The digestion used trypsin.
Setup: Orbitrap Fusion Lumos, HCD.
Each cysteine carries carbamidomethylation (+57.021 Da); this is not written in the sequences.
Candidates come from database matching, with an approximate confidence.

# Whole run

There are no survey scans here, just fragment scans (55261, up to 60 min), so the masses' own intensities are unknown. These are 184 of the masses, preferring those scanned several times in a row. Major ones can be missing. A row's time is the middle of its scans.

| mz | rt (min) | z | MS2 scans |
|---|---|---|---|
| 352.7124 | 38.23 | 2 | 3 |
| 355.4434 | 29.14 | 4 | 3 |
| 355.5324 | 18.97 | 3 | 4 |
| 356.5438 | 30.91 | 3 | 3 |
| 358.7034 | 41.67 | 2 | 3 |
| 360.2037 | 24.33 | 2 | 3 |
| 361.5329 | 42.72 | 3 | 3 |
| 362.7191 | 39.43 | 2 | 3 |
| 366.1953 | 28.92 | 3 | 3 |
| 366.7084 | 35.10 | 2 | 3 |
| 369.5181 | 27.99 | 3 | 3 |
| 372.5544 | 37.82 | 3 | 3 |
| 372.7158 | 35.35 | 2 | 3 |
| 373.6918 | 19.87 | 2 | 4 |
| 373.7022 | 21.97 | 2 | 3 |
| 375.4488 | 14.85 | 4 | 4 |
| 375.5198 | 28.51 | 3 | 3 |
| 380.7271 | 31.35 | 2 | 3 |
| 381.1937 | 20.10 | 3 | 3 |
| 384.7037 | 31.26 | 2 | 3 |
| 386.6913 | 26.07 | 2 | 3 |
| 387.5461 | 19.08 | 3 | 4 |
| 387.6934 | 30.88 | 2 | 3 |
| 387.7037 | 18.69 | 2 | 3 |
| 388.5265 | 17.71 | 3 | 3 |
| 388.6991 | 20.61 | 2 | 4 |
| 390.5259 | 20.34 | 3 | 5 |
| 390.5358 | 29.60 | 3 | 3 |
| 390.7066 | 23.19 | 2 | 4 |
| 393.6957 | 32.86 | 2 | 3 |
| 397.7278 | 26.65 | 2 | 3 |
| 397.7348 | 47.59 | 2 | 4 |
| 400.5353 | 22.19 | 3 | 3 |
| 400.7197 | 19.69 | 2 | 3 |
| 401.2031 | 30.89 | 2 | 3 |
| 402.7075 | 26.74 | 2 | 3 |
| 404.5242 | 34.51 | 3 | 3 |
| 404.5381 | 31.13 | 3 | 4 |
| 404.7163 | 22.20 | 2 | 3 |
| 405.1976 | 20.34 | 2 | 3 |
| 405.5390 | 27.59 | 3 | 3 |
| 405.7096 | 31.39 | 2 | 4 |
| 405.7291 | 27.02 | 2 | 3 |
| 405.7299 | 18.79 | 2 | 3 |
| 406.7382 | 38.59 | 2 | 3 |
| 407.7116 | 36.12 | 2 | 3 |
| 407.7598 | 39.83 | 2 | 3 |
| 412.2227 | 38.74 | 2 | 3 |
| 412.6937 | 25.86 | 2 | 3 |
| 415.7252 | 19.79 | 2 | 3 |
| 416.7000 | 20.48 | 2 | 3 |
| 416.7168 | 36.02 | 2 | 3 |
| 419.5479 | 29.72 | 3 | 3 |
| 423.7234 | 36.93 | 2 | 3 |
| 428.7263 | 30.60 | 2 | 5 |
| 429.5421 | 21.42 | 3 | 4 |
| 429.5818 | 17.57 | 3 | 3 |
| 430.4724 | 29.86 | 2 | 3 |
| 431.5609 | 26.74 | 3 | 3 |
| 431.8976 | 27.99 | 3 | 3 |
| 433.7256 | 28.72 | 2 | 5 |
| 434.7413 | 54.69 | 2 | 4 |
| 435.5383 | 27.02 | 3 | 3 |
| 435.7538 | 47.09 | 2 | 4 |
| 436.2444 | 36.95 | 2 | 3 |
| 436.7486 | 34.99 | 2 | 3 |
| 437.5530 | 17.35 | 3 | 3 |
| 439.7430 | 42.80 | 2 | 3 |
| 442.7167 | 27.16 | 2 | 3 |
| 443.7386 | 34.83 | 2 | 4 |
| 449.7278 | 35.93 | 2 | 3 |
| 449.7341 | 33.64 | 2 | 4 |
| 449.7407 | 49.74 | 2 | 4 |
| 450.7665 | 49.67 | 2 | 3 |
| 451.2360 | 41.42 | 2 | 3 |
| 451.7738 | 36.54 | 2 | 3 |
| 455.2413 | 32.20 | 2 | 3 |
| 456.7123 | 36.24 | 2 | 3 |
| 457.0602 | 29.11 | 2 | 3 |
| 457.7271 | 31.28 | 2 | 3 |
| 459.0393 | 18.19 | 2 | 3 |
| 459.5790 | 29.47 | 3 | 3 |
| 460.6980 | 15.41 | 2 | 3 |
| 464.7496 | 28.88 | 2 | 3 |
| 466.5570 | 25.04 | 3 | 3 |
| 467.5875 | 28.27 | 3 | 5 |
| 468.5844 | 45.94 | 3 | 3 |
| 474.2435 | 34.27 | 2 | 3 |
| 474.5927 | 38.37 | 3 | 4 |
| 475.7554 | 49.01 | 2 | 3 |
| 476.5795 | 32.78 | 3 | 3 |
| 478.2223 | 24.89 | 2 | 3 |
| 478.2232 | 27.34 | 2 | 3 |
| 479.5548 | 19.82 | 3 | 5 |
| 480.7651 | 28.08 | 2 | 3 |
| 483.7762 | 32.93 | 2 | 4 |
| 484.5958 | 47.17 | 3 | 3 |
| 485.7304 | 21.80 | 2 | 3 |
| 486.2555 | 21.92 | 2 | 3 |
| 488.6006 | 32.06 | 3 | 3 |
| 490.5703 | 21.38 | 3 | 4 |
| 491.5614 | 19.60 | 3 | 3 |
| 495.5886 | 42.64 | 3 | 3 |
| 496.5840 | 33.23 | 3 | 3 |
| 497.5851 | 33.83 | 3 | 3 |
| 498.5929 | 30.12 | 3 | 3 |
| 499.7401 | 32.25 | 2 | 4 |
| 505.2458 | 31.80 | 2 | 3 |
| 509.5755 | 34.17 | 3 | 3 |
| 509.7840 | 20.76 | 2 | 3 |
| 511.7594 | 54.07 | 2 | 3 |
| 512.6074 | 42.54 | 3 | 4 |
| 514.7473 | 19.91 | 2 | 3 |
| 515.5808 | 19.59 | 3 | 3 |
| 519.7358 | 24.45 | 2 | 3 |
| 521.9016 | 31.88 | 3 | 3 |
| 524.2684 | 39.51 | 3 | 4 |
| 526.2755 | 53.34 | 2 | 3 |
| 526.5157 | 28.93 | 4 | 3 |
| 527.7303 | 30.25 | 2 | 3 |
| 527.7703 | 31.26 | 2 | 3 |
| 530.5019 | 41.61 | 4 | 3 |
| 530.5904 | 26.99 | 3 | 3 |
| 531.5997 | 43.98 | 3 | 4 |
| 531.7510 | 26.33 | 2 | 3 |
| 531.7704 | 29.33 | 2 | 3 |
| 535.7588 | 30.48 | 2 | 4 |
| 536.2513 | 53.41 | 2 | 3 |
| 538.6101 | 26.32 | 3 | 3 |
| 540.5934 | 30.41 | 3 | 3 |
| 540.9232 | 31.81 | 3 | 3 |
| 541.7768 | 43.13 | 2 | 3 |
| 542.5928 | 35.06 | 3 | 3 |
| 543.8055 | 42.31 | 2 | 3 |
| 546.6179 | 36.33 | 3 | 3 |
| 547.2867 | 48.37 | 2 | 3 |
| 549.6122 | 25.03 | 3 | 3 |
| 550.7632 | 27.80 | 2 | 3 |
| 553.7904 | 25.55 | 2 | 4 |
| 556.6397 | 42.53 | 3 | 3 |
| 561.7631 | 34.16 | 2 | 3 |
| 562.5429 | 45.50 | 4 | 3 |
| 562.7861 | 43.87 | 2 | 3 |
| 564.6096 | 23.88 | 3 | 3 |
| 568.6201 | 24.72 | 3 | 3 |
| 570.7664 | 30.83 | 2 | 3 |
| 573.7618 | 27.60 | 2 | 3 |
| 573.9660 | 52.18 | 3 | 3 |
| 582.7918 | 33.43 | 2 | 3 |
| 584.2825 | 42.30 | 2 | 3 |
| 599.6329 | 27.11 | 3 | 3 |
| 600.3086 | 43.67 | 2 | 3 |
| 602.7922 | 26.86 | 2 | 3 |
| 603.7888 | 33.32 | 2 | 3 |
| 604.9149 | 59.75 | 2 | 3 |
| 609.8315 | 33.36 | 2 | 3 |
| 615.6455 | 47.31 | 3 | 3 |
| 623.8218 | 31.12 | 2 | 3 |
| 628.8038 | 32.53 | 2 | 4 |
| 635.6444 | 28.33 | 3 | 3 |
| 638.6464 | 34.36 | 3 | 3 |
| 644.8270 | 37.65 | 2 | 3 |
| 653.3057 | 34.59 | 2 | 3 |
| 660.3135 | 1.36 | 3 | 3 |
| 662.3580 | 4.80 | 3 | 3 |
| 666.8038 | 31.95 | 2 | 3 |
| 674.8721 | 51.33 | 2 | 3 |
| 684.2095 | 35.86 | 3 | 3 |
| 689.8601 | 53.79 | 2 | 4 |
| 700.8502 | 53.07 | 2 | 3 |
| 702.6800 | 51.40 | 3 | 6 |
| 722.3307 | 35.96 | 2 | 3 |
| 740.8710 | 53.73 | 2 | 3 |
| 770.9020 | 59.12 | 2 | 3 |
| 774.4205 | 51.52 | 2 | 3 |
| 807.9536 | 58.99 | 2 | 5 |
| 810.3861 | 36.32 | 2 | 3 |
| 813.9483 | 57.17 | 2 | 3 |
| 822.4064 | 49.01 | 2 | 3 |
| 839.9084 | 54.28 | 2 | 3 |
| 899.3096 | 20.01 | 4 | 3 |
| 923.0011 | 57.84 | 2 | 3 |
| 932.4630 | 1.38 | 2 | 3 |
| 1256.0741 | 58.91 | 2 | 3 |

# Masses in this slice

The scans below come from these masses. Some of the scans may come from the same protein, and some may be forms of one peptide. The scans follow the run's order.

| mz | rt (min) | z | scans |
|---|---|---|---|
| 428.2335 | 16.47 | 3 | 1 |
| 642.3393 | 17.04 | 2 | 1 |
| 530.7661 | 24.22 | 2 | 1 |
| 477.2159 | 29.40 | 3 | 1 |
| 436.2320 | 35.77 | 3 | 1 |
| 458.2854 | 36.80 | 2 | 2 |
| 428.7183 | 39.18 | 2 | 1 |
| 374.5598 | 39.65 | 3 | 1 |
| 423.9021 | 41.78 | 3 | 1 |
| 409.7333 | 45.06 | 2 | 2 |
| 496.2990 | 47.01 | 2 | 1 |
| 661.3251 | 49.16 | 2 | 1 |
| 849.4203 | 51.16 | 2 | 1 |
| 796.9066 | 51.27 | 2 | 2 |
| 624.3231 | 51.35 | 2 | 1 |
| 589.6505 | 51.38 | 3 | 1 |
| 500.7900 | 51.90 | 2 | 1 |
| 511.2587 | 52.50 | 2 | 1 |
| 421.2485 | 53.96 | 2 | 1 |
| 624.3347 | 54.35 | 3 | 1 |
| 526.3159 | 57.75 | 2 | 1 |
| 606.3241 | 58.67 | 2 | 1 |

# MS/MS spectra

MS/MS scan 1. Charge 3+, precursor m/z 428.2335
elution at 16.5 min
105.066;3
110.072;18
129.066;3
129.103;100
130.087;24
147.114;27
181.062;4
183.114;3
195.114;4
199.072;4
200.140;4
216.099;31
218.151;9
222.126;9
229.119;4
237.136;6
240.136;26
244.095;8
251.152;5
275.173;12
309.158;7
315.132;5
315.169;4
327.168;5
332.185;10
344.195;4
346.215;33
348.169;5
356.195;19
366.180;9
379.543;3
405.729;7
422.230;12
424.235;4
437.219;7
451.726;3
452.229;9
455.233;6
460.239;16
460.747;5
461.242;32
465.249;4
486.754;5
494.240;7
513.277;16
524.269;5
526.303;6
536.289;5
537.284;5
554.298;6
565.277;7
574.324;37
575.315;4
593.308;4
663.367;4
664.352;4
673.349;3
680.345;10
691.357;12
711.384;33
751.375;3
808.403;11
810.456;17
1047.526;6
Peptide call: EKSQVHLDAGAK
Chance of being right: 0.99
Fragment assignments: 129.103 -> y1-18 | 574.324 -> y6 | 711.384 -> y7 | 346.215 -> y4 | 461.242 -> y5 | 216.099 -> internal SQ | 147.114 -> y1 | 240.136 -> b2-18 | 130.087 -> y1-17 | 356.195 -> y7(2+) | 110.072 -> immonium H | 810.456 -> y8 | 513.277 -> y10(2+) | 460.239 -> b8-18(2+) | 691.357 -> b6-18 | 275.173 -> y3 | 422.230 -> precursor-18(3+) | 452.229 -> internal SQVH | 218.151 -> y2 | 366.180 -> internal HLD | 244.095 -> internal DAG | 405.729 -> y8(2+) | 437.219 -> internal HLDA | 554.298 -> b5-18 | 1047.526 -> b10-18 | 455.233 -> b4-18 | 237.136 -> internal VH | 251.152 -> internal HL | 327.168 -> b3-18 | 524.269 -> b10-18(2+) | 315.132 -> internal DAGA | 315.169 -> internal SQV | 344.195 -> internal KSQ | 229.119 -> internal LD | 200.140 -> y2-18 | 465.249 -> internal VHLD | 129.066 -> internal AG

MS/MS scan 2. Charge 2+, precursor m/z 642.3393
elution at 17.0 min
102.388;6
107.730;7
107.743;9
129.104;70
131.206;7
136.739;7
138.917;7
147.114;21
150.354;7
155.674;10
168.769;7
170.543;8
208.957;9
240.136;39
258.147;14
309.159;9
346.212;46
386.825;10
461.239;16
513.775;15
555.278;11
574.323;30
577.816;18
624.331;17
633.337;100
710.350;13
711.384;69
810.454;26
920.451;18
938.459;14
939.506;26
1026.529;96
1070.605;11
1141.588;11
Compared with scan 1, this peptide measures about 0.99 Da heavier. The peaks in common include scan 1's y1, y4, y5, y6, y7 and y8.
Peptide call: EKSQ[+0.9840]VHLDAGAK
Chance of being right: 0.99
Fragment assignments: 633.337 -> precursor-18(2+) | 1026.529 -> y10 | 129.104 -> y1-18 | 711.384 -> y7 | 346.212 -> y4 | 240.136 -> b2-18 | 574.323 -> y6 | 810.454 -> y8 | 147.114 -> y1 | 920.451 -> b8-18 | 577.816 -> y11(2+) | 461.239 -> y5 | 938.459 -> b8 | 258.147 -> b2 | 710.350 -> b6 | 555.278 -> b5-18

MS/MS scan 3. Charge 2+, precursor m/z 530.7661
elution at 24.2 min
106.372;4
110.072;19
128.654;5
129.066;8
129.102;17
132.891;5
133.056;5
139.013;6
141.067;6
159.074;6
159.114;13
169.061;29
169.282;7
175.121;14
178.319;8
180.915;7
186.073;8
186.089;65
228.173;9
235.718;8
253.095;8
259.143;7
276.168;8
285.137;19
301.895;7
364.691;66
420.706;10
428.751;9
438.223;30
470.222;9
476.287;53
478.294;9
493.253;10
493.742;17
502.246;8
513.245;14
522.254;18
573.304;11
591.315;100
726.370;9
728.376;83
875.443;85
Peptide call: GQFHDSLTR
Chance of being right: 0.99
Fragment assignments: 591.315 -> y5 | 875.443 -> y7 | 728.376 -> y6 | 364.691 -> y6(2+) | 186.089 -> b2 | 476.287 -> y4 | 438.223 -> y7(2+) | 169.061 -> b2-17 | 285.137 -> internal FH | 110.072 -> immonium H | 522.254 -> precursor-17(2+) | 493.742 -> y8-17(2+) | 175.121 -> y1 | 573.304 -> y5-18 | 493.253 -> y8-18(2+) | 470.222 -> b4 | 276.168 -> y2 | 253.095 -> internal HD | 259.143 -> y2-17

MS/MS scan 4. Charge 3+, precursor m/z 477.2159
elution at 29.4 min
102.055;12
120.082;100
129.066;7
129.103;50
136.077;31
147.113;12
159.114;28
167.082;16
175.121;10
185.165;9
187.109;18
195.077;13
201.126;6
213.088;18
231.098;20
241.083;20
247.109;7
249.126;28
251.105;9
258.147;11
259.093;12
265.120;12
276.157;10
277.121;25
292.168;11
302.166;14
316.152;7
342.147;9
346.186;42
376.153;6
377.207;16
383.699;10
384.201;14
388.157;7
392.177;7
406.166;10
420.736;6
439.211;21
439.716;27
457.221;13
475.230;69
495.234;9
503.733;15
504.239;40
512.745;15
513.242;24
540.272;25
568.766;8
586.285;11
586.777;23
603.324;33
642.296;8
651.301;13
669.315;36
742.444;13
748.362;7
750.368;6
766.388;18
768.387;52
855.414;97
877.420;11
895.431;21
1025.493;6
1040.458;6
Peptide call: EEFEEYKEGNR
Chance of being right: 0.99
Fragment assignments: 120.082 -> immonium F | 475.230 -> y4 | 346.186 -> y3 | 603.324 -> y5 | 136.077 -> immonium Y | 249.126 -> internal EF-28 | 277.121 -> internal EF | 895.431 -> y7 | 439.211 -> y7-18(2+) | 231.098 -> a2 | 241.083 -> b2-18 | 766.388 -> y6 | 512.745 -> y8(2+) | 503.733 -> y8-18(2+) | 302.166 -> y5(2+) | 457.221 -> y4-18 | 102.055 -> a1 | 259.093 -> b2 | 877.420 -> y7-18 | 258.147 -> internal KE | 292.168 -> internal YK | 586.285 -> y9(2+) | 383.699 -> y6(2+) | 175.121 -> y1 | 406.166 -> b3 | 388.157 -> b3-18
Likely also present: VSVEYTEK (2+), giving 147.113 -> y1 | 187.109 -> b2 | 276.157 -> y2 | 377.207 -> y3 | 540.272 -> y4 | 669.315 -> y5 | 768.387 -> y6 | 855.414 -> y7

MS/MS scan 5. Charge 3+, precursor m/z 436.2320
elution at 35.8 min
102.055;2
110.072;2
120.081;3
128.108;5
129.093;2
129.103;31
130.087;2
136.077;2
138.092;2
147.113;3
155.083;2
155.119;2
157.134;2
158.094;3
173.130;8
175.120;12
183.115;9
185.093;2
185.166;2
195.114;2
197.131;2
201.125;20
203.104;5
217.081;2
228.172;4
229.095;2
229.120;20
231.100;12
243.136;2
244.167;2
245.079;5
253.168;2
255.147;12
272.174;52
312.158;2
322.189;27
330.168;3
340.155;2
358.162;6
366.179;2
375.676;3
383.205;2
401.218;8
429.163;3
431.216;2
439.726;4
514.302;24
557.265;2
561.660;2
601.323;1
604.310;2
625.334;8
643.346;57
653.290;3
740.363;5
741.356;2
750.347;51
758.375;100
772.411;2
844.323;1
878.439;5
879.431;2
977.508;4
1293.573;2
Peptide call: VTEVKPSEDFR
Chance of being right: 0.99
Fragment assignments: 750.347 -> y6 | 322.189 -> y2 | 201.125 -> b2 | 175.120 -> y1 | 183.115 -> b2-18 | 173.130 -> a2 | 878.439 -> y7 | 439.726 -> y7(2+) | 977.508 -> y8 | 653.290 -> y5 | 120.081 -> immonium F | 158.094 -> y1-17 | 429.163 -> internal PSED | 330.168 -> b3 | 375.676 -> y6(2+) | 604.310 -> y10(2+) | 102.055 -> immonium E | 431.216 -> y7-17(2+) | 312.158 -> b3-18
Likely also present: IDELEPR (2+), giving 229.120 -> b2 | 272.174 -> y2 | 358.162 -> b3 | 401.218 -> y3 | 514.302 -> y4 | 643.346 -> y5 | 758.375 -> y6

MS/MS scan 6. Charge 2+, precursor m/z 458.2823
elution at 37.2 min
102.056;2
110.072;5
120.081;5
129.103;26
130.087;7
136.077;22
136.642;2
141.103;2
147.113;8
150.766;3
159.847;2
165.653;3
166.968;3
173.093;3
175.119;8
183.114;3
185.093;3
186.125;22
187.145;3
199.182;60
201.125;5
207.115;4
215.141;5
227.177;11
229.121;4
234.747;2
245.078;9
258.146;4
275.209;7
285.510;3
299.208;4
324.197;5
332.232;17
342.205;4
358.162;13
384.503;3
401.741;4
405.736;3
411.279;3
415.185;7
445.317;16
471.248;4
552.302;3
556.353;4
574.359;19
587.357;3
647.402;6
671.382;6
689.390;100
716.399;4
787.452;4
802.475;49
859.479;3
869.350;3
Peptide call: LLDELGKK
Chance of being right: 0.99
Fragment assignments: 689.390 -> y6 | 199.182 -> a2 | 802.475 -> y7 | 129.103 -> y1-18 | 186.125 -> internal GK | 574.359 -> y5 | 332.232 -> y3 | 445.317 -> y4 | 358.162 -> internal LDE | 227.177 -> b2 | 245.078 -> internal DE | 147.113 -> y1 | 130.087 -> y1-17 | 415.185 -> internal DELG | 275.209 -> y2 | 671.382 -> y6-18 | 324.197 -> b3-18 | 201.125 -> internal LD-28 | 556.353 -> y5-18 | 342.205 -> b3 | 471.248 -> b4 | 229.121 -> internal LD | 299.208 -> internal LGK | 401.741 -> y7(2+) | 102.056 -> immonium E

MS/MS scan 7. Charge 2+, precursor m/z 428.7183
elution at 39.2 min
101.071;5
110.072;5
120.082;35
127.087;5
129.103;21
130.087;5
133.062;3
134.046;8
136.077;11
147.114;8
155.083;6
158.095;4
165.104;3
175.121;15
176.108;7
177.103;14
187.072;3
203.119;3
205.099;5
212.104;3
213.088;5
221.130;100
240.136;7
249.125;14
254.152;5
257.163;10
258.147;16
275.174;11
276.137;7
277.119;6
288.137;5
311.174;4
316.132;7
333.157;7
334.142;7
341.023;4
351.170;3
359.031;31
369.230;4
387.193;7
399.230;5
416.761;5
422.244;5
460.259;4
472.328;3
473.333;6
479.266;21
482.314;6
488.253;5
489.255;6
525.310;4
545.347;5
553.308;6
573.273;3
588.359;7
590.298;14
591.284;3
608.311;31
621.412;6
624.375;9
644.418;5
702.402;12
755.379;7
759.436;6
Peptide call: TFEGFQK
Chance of being right: 0.99
Fragment assignments: 221.130 -> a2 | 120.082 -> immonium F | 608.311 -> y5 | 129.103 -> y1-18 | 479.266 -> y4 | 258.147 -> y2-17 | 177.103 -> internal GF-28 | 590.298 -> y5-18 | 249.125 -> b2 | 275.174 -> y2 | 257.163 -> y2-18 | 147.114 -> y1 | 334.142 -> internal FEG | 755.379 -> y6 | 333.157 -> internal GFQ | 240.136 -> y4(2+) | 276.137 -> internal FQ | 316.132 -> internal FEG-18 | 277.119 -> internal FE | 101.071 -> immonium Q | 205.099 -> internal GF | 130.087 -> y1-17 | 422.244 -> y3 | 187.072 -> internal EG | 591.284 -> y5-17

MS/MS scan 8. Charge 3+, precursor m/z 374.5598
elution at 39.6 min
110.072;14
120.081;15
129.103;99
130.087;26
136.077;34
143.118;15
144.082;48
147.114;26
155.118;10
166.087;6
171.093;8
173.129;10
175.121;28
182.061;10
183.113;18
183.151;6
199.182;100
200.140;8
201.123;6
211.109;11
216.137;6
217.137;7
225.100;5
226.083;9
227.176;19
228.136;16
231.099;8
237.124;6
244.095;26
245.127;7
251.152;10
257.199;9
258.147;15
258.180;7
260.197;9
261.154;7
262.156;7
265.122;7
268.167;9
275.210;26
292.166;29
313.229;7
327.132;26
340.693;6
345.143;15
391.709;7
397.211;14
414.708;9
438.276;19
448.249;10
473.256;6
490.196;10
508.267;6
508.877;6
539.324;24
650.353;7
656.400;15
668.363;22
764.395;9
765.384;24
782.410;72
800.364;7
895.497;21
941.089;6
Peptide call: LLLNETYKK
Chance of being right: 0.99
Fragment assignments: 199.182 -> a2 | 129.103 -> y1-18 | 782.410 -> y6 | 136.077 -> immonium Y | 292.166 -> internal YK | 130.087 -> y1-17 | 275.210 -> y2 | 327.132 -> internal NET-18 | 244.095 -> internal NE | 147.114 -> y1 | 539.324 -> y4 | 765.384 -> y6-17 | 668.363 -> y5 | 895.497 -> y7 | 227.176 -> b2 | 438.276 -> y3 | 228.136 -> internal LN | 345.143 -> internal NET | 448.249 -> y7(2+) | 226.083 -> internal NE-18 | 257.199 -> y2-18 | 764.395 -> y6-18 | 200.140 -> internal LN-28 | 231.099 -> internal ET | 265.122 -> internal TY | 650.353 -> y5-18 | 258.180 -> y2-17 | 391.709 -> y6(2+) | 237.124 -> internal TY-28

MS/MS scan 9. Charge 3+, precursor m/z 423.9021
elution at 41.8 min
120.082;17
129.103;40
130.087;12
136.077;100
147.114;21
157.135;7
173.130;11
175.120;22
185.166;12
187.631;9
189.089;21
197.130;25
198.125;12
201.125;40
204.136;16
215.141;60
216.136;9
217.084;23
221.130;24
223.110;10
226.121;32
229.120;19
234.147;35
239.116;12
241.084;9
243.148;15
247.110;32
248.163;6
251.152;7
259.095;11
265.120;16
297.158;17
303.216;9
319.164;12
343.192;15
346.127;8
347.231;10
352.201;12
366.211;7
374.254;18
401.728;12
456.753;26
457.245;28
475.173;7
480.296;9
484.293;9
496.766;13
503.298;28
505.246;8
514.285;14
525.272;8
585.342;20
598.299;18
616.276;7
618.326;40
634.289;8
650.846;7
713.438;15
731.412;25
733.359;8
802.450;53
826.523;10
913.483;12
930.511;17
Peptide call: ELPQALDEAKR
Chance of being right: 0.99
Fragment assignments: 215.141 -> a2 | 802.450 -> y7 | 618.326 -> y5 | 457.245 -> y8-17(2+) | 503.298 -> y4 | 456.753 -> y8-18(2+) | 731.412 -> y6 | 175.120 -> y1 | 374.254 -> y3 | 297.158 -> internal PQA | 930.511 -> y8 | 343.192 -> y9(3+) | 243.148 -> y4-18(2+) | 514.285 -> y9(2+) | 401.728 -> y7(2+) | 913.483 -> y8-17 | 303.216 -> y2 | 187.631 -> y3(2+) | 525.272 -> internal PQALD | 366.211 -> y6(2+)
Likely also present: VEYSEEELKTHISK (4+), giving 147.114 -> y1 | 229.120 -> b2 | 234.147 -> y2 | 347.231 -> y3 | 484.293 -> y4 | 585.342 -> y5 | 713.438 -> y6 | 826.523 -> y7

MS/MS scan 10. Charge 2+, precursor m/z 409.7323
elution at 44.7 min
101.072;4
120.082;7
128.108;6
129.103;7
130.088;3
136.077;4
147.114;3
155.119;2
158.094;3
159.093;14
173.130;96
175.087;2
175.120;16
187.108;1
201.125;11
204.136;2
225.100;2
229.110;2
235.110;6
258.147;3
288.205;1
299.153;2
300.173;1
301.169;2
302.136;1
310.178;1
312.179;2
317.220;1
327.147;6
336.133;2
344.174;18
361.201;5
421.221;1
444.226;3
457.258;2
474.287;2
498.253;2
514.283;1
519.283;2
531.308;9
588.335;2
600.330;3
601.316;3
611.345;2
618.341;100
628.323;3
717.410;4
Peptide call: TVSGIWR
Chance of being right: 0.99
Fragment assignments: 618.341 -> y5 | 173.130 -> a2 | 344.174 -> y2-17 | 175.120 -> y1 | 159.093 -> immonium W | 201.125 -> b2 | 531.308 -> y4 | 361.201 -> y2 | 717.410 -> y6 | 258.147 -> internal SGI | 158.094 -> y1-17 | 601.316 -> y5-17 | 600.330 -> y5-18 | 444.226 -> internal SGIW | 474.287 -> y3 | 457.258 -> y3-17 | 300.173 -> internal IW | 187.108 -> internal VS | 514.283 -> y4-17

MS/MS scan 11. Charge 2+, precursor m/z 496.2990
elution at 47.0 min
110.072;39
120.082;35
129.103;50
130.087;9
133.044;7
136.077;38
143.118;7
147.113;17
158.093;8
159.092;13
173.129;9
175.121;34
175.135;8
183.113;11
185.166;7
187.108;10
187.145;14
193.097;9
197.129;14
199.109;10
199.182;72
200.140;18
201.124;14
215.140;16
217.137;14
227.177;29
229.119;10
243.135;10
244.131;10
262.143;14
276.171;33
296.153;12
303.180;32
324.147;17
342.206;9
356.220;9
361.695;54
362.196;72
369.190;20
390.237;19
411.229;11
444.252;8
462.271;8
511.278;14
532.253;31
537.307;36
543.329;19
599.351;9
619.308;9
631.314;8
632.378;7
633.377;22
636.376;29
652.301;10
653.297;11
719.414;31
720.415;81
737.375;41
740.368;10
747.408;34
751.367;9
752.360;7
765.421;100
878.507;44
Peptide call: ILEVFKDK
Chance of being right: 0.99
Fragment assignments: 765.421 -> y6 | 199.182 -> a2 | 129.103 -> y1-18 | 878.507 -> y7 | 537.307 -> y4 | 120.082 -> immonium F | 747.408 -> y6-18 | 636.376 -> y5 | 227.177 -> b2 | 390.237 -> y3 | 147.113 -> y1 | 262.143 -> y2 | 244.131 -> y2-18 | 130.087 -> y1-17 | 342.206 -> internal LEV | 356.220 -> b3

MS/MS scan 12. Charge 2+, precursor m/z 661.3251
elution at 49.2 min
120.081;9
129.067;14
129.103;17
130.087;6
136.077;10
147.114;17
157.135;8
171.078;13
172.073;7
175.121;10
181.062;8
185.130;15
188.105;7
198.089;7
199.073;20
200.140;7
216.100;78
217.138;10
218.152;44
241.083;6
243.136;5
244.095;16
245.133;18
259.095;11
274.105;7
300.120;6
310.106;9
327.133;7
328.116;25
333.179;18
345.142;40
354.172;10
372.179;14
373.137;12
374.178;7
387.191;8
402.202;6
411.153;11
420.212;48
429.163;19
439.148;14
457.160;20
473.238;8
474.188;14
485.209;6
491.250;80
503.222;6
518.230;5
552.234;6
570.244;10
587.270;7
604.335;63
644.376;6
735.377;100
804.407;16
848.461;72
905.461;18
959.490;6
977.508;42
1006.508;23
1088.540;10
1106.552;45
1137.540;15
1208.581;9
Peptide call: TNEELMIASDAK
Chance of being right: 0.99
Fragment assignments: 735.377 -> y7 | 491.250 -> y5 | 216.100 -> b2 | 848.461 -> y8 | 604.335 -> y6 | 420.212 -> y4 | 1106.552 -> y10 | 218.152 -> y2 | 977.508 -> y9 | 345.142 -> b3 | 328.116 -> b3-17 | 457.160 -> b4-17 | 199.073 -> b2-17 | 245.133 -> internal LM | 333.179 -> y3 | 129.103 -> y1-18 | 147.114 -> y1 | 244.095 -> internal NE | 185.130 -> internal IA | 474.188 -> b4 | 372.179 -> internal EEL | 373.137 -> internal NEE | 259.095 -> internal EE | 570.244 -> b5-17 | 217.138 -> internal LM-28 | 354.172 -> internal EEL-18 | 1088.540 -> y10-18 | 157.135 -> internal IA-28 | 473.238 -> y5-18 | 387.191 -> internal IASD | 274.105 -> internal ASD | 374.178 -> internal ELM | 198.089 -> b2-18 | 200.140 -> y2-18 | 587.270 -> b5 | 327.133 -> b3-18 | 188.105 -> a2 | 402.202 -> y4-18 | 130.087 -> y1-17 | 959.490 -> y9-18 | 503.222 -> internal EELM | 241.083 -> internal EE-18 | 243.136 -> internal EL

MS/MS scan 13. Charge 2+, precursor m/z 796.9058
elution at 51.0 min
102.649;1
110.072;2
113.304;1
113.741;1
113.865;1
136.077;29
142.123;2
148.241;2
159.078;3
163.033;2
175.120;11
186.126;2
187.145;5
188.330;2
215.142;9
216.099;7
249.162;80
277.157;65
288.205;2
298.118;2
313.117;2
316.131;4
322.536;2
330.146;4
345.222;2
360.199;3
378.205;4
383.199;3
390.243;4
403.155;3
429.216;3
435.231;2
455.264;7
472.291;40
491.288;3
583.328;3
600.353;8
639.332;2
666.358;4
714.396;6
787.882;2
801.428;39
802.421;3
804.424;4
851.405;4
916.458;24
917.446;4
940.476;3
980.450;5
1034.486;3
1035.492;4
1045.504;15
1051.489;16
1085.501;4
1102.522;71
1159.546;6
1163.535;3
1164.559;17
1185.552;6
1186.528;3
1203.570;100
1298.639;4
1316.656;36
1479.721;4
Peptide call: IYITGQ[+0.9840]DSNQPSLR
Chance of being right: 0.99
Fragment assignments: 1203.570 -> y11 | 249.162 -> a2 | 1102.522 -> y10 | 277.157 -> b2 | 472.291 -> y4 | 801.428 -> y7 | 1316.656 -> y12 | 136.077 -> immonium Y | 916.458 -> y8 | 1045.504 -> y9 | 175.120 -> y1 | 215.142 -> internal IT | 600.353 -> y5 | 455.264 -> y4-17 | 714.396 -> y6 | 1185.552 -> y11-18 | 187.145 -> internal IT-28 | 1479.721 -> y13 | 378.205 -> internal YIT | 330.146 -> internal SNQ | 1085.501 -> y10-17 | 1298.639 -> y12-18 | 390.243 -> b3 | 583.328 -> y5-17 | 159.078 -> internal TG | 491.288 -> b4 | 288.205 -> y2 | 435.231 -> internal YITG

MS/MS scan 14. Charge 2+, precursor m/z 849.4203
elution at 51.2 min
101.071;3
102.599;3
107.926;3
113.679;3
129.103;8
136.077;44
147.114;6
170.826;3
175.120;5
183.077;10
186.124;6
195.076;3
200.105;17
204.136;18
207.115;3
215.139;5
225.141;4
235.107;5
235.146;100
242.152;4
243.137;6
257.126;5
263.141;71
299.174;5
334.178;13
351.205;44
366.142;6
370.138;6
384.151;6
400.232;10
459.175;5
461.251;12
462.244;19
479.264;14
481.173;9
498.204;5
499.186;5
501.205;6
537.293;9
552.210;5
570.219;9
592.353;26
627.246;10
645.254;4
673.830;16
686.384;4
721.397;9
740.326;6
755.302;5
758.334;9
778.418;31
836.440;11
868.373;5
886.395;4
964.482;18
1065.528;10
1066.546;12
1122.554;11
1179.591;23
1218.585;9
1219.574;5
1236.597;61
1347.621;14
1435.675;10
Peptide call: YVAQGGGTDAGELQFGK
Chance of being right: 0.99
Fragment assignments: 235.146 -> a2 | 263.141 -> b2 | 1236.597 -> y13 | 351.205 -> y3 | 136.077 -> immonium Y | 778.418 -> y7 | 592.353 -> y5 | 1179.591 -> y12 | 462.244 -> b4 | 204.136 -> y2 | 964.482 -> y9 | 200.105 -> internal AQ | 673.830 -> y14-18(2+) | 1347.621 -> b14 | 479.264 -> y4 | 334.178 -> b3 | 1122.554 -> y11 | 1435.675 -> y15 | 1065.528 -> y10 | 1218.585 -> y13-18 | 721.397 -> y6 | 129.103 -> y1-18 | 147.114 -> y1 | 186.124 -> y2-18 | 243.137 -> internal EL | 257.126 -> internal AQG | 1219.574 -> b13 | 215.139 -> internal EL-28 | 299.174 -> internal VAQ | 242.152 -> internal LQ | 101.071 -> immonium Q

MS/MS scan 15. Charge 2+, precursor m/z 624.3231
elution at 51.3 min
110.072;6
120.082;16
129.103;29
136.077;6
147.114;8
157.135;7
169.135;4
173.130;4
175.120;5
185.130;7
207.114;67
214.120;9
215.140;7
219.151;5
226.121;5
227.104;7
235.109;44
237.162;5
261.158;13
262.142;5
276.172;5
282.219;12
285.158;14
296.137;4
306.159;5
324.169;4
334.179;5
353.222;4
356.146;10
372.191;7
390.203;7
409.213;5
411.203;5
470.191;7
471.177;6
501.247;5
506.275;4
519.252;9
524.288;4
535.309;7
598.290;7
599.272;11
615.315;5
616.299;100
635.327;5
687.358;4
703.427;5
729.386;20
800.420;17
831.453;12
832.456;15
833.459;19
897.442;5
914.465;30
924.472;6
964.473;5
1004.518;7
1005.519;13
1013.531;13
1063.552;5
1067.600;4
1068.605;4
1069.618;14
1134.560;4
Peptide call: SFVNALPEENK
Chance of being right: 0.99
Fragment assignments: 616.299 -> y5 | 207.114 -> a2 | 235.109 -> b2 | 914.465 -> y8 | 129.103 -> y1-18 | 800.420 -> y7 | 120.082 -> immonium F | 285.158 -> internal VNA | 1013.531 -> y9 | 261.158 -> y2 | 599.272 -> y5-17 | 356.146 -> internal PEE | 214.120 -> internal VN | 147.114 -> y1 | 185.130 -> internal AL | 227.104 -> internal PE | 372.191 -> y3-18 | 390.203 -> y3 | 470.191 -> internal PEEN | 598.290 -> y5-18 | 157.135 -> internal AL-28 | 615.315 -> precursor-18(2+) | 501.247 -> b5-18 | 897.442 -> y8-17 | 334.179 -> b3

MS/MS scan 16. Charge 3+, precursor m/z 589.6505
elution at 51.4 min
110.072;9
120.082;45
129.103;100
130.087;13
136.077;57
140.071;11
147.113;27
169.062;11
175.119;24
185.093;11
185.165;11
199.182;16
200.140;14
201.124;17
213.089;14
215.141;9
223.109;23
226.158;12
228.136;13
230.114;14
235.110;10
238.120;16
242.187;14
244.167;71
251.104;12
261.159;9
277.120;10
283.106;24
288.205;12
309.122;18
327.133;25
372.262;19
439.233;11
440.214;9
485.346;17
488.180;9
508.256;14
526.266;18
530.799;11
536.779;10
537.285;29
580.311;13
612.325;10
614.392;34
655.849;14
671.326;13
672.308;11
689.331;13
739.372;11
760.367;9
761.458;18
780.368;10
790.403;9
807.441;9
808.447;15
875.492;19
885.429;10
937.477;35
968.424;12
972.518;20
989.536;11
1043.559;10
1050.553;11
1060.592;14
Peptide call: QTNLSYANNFEIKPK
Chance of being right: 0.90
Fragment assignments: 129.103 -> y1-18 | 244.167 -> y2 | 136.077 -> immonium Y | 120.082 -> immonium F | 614.392 -> y5 | 147.113 -> y1 | 327.133 -> b3-17 | 223.109 -> internal SY-28 | 972.518 -> y8-17 | 875.492 -> y7 | 372.262 -> y3 | 526.266 -> b5-18 | 761.458 -> y6 | 485.346 -> y4 | 201.124 -> internal LS | 213.089 -> b2-17 | 1060.592 -> y9 | 655.849 -> y11(2+) | 242.187 -> internal IK | 200.140 -> internal NL-28 | 230.114 -> b2 | 689.331 -> b6-18 | 228.136 -> internal NL | 130.087 -> y1-17 | 251.104 -> internal SY | 226.158 -> y2-18 | 530.799 -> y9(2+) | 439.233 -> b4-18 | 989.536 -> y8 | 277.120 -> internal FE | 1043.559 -> y9-17 | 612.325 -> y10(2+) | 235.110 -> internal YA | 440.214 -> b4-17 | 760.367 -> b7-18

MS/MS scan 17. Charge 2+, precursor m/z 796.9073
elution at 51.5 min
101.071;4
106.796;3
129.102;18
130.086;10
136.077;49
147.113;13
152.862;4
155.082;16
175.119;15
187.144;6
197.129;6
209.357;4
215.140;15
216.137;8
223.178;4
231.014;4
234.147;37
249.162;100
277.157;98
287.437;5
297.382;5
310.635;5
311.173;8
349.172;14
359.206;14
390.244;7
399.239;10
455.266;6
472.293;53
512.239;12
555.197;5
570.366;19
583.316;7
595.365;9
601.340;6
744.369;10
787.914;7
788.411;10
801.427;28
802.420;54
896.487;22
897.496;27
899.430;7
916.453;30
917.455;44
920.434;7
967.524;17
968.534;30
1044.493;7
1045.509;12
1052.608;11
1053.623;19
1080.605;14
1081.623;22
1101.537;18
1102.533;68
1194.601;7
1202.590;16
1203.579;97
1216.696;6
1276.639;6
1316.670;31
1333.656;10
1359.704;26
The same precursor as scan 13 and at about the same time. A modification may sit on another residue here, which would move the fragments between the two sites. The peaks in common include scan 13's b2, b3, y1, y4, y9, y10, y11 and y12.
Peptide call: IYITGQDSNQ[+0.9840]PSLR
Chance of being right: 0.98
Fragment assignments: 249.162 -> a2 | 277.157 -> b2 | 1203.579 -> y11 | 1102.533 -> y10 | 802.420 -> y7 | 472.293 -> y4 | 136.077 -> immonium Y | 917.455 -> y8 | 1316.670 -> y12 | 175.119 -> y1 | 1045.509 -> y9 | 788.411 -> precursor-17(2+) | 899.430 -> y8-18 | 787.914 -> precursor-18(2+) | 390.244 -> b3 | 601.340 -> y5 | 455.266 -> y4-17 | 101.071 -> immonium Q

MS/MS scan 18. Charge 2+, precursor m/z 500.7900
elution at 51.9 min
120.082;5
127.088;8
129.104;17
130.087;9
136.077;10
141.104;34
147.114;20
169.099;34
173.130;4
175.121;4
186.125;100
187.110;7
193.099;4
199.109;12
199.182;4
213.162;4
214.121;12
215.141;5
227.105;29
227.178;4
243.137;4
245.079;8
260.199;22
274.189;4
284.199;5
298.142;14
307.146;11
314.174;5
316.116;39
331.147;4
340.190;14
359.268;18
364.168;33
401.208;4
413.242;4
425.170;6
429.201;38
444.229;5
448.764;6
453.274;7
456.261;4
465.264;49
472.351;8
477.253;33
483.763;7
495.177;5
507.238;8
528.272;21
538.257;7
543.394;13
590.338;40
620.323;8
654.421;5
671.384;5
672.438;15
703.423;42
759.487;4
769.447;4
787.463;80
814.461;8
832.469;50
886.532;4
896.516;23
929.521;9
Peptide call: NVDEALVLK
Chance of being right: 0.99
Fragment assignments: 186.125 -> a2 | 787.463 -> y7 | 316.116 -> internal DEA | 429.201 -> internal DEAL | 260.199 -> y2 | 147.114 -> y1 | 359.268 -> y3 | 129.104 -> y1-18 | 672.438 -> y6 | 543.394 -> y5 | 214.121 -> b2 | 130.087 -> y1-17 | 472.351 -> y4 | 654.421 -> y6-18 | 284.199 -> internal ALV | 314.174 -> internal EAL | 886.532 -> y8 | 769.447 -> y7-18 | 413.242 -> internal EALV

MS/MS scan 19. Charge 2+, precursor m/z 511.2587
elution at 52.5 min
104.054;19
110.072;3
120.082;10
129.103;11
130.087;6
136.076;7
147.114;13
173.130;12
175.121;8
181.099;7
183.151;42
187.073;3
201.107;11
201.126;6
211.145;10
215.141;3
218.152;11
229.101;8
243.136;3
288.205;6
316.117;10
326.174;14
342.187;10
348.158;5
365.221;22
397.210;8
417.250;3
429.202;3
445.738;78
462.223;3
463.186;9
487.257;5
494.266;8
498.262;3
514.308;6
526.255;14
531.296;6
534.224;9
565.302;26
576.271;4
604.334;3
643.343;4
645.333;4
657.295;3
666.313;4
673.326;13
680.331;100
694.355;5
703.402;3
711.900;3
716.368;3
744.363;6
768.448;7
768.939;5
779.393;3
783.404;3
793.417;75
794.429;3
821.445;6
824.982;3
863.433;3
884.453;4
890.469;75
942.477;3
Peptide call: MPIDAEFAK
Chance of being right: 0.99
Fragment assignments: 680.331 -> y6 | 445.738 -> y8(2+) | 890.469 -> y8 | 793.417 -> y7 | 183.151 -> internal PI-28 | 565.302 -> y5 | 365.221 -> y3 | 104.054 -> immonium M | 526.255 -> internal PIDAE | 326.174 -> internal PID | 673.326 -> internal PIDAEF | 147.114 -> y1 | 218.152 -> y2 | 201.107 -> a2 | 129.103 -> y1-18 | 211.145 -> internal PI | 342.187 -> b3 | 316.117 -> internal DAE | 120.082 -> immonium F | 463.186 -> internal DAEF | 494.266 -> y4 | 397.210 -> y7(2+) | 229.101 -> b2 | 201.126 -> y2-17 | 130.087 -> y1-17 | 348.158 -> internal AEF | 429.202 -> internal IDAE | 187.073 -> internal DA | 657.295 -> b6

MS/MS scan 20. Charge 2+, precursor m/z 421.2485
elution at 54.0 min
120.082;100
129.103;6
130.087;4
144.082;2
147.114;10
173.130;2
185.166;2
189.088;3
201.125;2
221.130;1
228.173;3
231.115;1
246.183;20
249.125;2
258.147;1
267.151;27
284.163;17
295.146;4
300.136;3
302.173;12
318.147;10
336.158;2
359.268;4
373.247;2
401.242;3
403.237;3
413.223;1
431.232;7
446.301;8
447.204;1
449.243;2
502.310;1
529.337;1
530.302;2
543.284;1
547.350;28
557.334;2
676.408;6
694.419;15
Peptide call: FFTSIVK
Chance of being right: 0.98
Fragment assignments: 120.082 -> immonium F | 547.350 -> y5 | 267.151 -> a2 | 246.183 -> y2 | 284.163 -> internal TSI-18 | 694.419 -> y6 | 302.173 -> internal TSI | 147.114 -> y1 | 318.147 -> internal FTS-18 | 446.301 -> y4 | 129.103 -> y1-18 | 676.408 -> y6-18 | 130.087 -> y1-17 | 359.268 -> y3 | 295.146 -> b2 | 189.088 -> internal TS | 401.242 -> internal TSIV | 228.173 -> y2-18 | 201.125 -> internal SI | 249.125 -> internal FT | 449.243 -> internal FTSI | 336.158 -> internal FTS | 173.130 -> internal SI-28 | 529.337 -> y5-18 | 221.130 -> internal FT-28 | 231.115 -> internal FT-18

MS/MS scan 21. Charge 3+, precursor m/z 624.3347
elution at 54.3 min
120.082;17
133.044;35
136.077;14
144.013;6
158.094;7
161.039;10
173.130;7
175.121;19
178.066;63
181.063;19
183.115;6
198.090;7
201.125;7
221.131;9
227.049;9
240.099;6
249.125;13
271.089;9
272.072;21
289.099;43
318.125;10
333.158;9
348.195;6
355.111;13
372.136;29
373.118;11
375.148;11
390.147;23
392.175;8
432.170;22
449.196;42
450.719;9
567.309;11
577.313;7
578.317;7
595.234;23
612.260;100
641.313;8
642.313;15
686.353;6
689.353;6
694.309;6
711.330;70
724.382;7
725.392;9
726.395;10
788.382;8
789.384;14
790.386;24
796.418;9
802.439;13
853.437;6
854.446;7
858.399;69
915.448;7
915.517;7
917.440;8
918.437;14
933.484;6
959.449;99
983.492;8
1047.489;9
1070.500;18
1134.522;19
Peptide call: GNPTIQVEVHTISGAYGK
Chance of being right: 0.60
Alternatives: another sequence or form - 0.40
Fragment assignments: 136.077 -> immonium Y | 567.309 -> y16(3+) | 796.418 -> y8 | 686.353 -> y13-17(2+) | 348.195 -> y7(2+) | 933.484 -> y9

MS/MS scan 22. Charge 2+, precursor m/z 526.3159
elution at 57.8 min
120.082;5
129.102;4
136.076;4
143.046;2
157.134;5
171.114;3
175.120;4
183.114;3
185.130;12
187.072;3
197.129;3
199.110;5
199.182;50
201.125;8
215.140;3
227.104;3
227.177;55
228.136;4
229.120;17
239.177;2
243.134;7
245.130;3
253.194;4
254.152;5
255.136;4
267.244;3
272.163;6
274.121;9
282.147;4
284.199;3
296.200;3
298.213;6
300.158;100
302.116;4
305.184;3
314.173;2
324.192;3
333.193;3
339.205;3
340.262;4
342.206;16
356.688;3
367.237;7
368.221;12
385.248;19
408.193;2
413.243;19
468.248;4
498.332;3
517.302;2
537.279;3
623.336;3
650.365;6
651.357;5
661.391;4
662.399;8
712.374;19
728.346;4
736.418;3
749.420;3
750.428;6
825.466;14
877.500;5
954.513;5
Peptide call: ILIPFYTGK
Chance of being right: 0.90
Fragment assignments: 227.177 -> b2 | 199.182 -> a2 | 712.374 -> y6 | 825.466 -> y7 | 120.082 -> immonium F | 468.248 -> y4 | 129.102 -> y1-18 | 136.076 -> immonium Y | 340.262 -> b3 | 356.688 -> y6(2+) | 305.184 -> y3 | 408.193 -> internal PFY

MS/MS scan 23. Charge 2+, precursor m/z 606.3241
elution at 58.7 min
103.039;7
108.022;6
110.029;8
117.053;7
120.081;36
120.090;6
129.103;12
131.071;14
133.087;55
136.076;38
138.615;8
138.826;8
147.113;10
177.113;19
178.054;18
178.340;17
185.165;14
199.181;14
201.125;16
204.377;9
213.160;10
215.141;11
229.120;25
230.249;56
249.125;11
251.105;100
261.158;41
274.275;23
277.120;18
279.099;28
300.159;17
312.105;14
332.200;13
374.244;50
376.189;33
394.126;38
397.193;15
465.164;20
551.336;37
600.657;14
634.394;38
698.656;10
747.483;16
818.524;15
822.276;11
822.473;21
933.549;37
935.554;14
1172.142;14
Peptide call: DYDAIFILGGK
Chance of being right: 0.99
Fragment assignments: 251.105 -> a2 | 374.244 -> y4 | 261.158 -> y3 | 394.126 -> b3 | 634.394 -> y6 | 136.076 -> immonium Y | 933.549 -> y9 | 120.081 -> immonium F | 279.099 -> b2 | 465.164 -> b4 | 300.159 -> internal DAI | 747.483 -> y7 | 818.524 -> y8 | 332.200 -> internal AIF | 129.103 -> y1-18 | 147.113 -> y1

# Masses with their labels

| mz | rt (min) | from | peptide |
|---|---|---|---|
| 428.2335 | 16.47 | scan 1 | EKSQVHLDAGAK |
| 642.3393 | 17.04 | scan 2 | EKSQ[+0.9840]VHLDAGAK |
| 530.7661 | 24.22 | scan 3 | GQFHDSLTR |
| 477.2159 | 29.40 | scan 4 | EEFEEYKEGNR |
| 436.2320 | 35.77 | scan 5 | VTEVKPSEDFR |
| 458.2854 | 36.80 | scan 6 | LLDELGKK |
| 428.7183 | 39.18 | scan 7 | TFEGFQK |
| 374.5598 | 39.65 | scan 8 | LLLNETYKK |
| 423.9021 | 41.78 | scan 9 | ELPQALDEAKR |
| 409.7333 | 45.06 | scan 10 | TVSGIWR |
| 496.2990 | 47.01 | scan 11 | ILEVFKDK |
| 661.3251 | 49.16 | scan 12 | TNEELMIASDAK |
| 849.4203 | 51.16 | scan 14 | YVAQGGGTDAGELQFGK |
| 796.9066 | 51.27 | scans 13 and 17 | IYITGQ[+0.9840]DSNQPSLR |
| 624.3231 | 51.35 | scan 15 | SFVNALPEENK |
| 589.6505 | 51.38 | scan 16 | QTNLSYANNFEIKPK |
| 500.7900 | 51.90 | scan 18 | NVDEALVLK |
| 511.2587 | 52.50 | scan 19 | MPIDAEFAK |
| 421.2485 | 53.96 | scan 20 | FFTSIVK |
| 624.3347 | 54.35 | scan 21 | GNPTIQVEVHTISGAYGK (uncertain) |
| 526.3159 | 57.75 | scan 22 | ILIPFYTGK |
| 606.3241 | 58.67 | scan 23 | DYDAIFILGGK |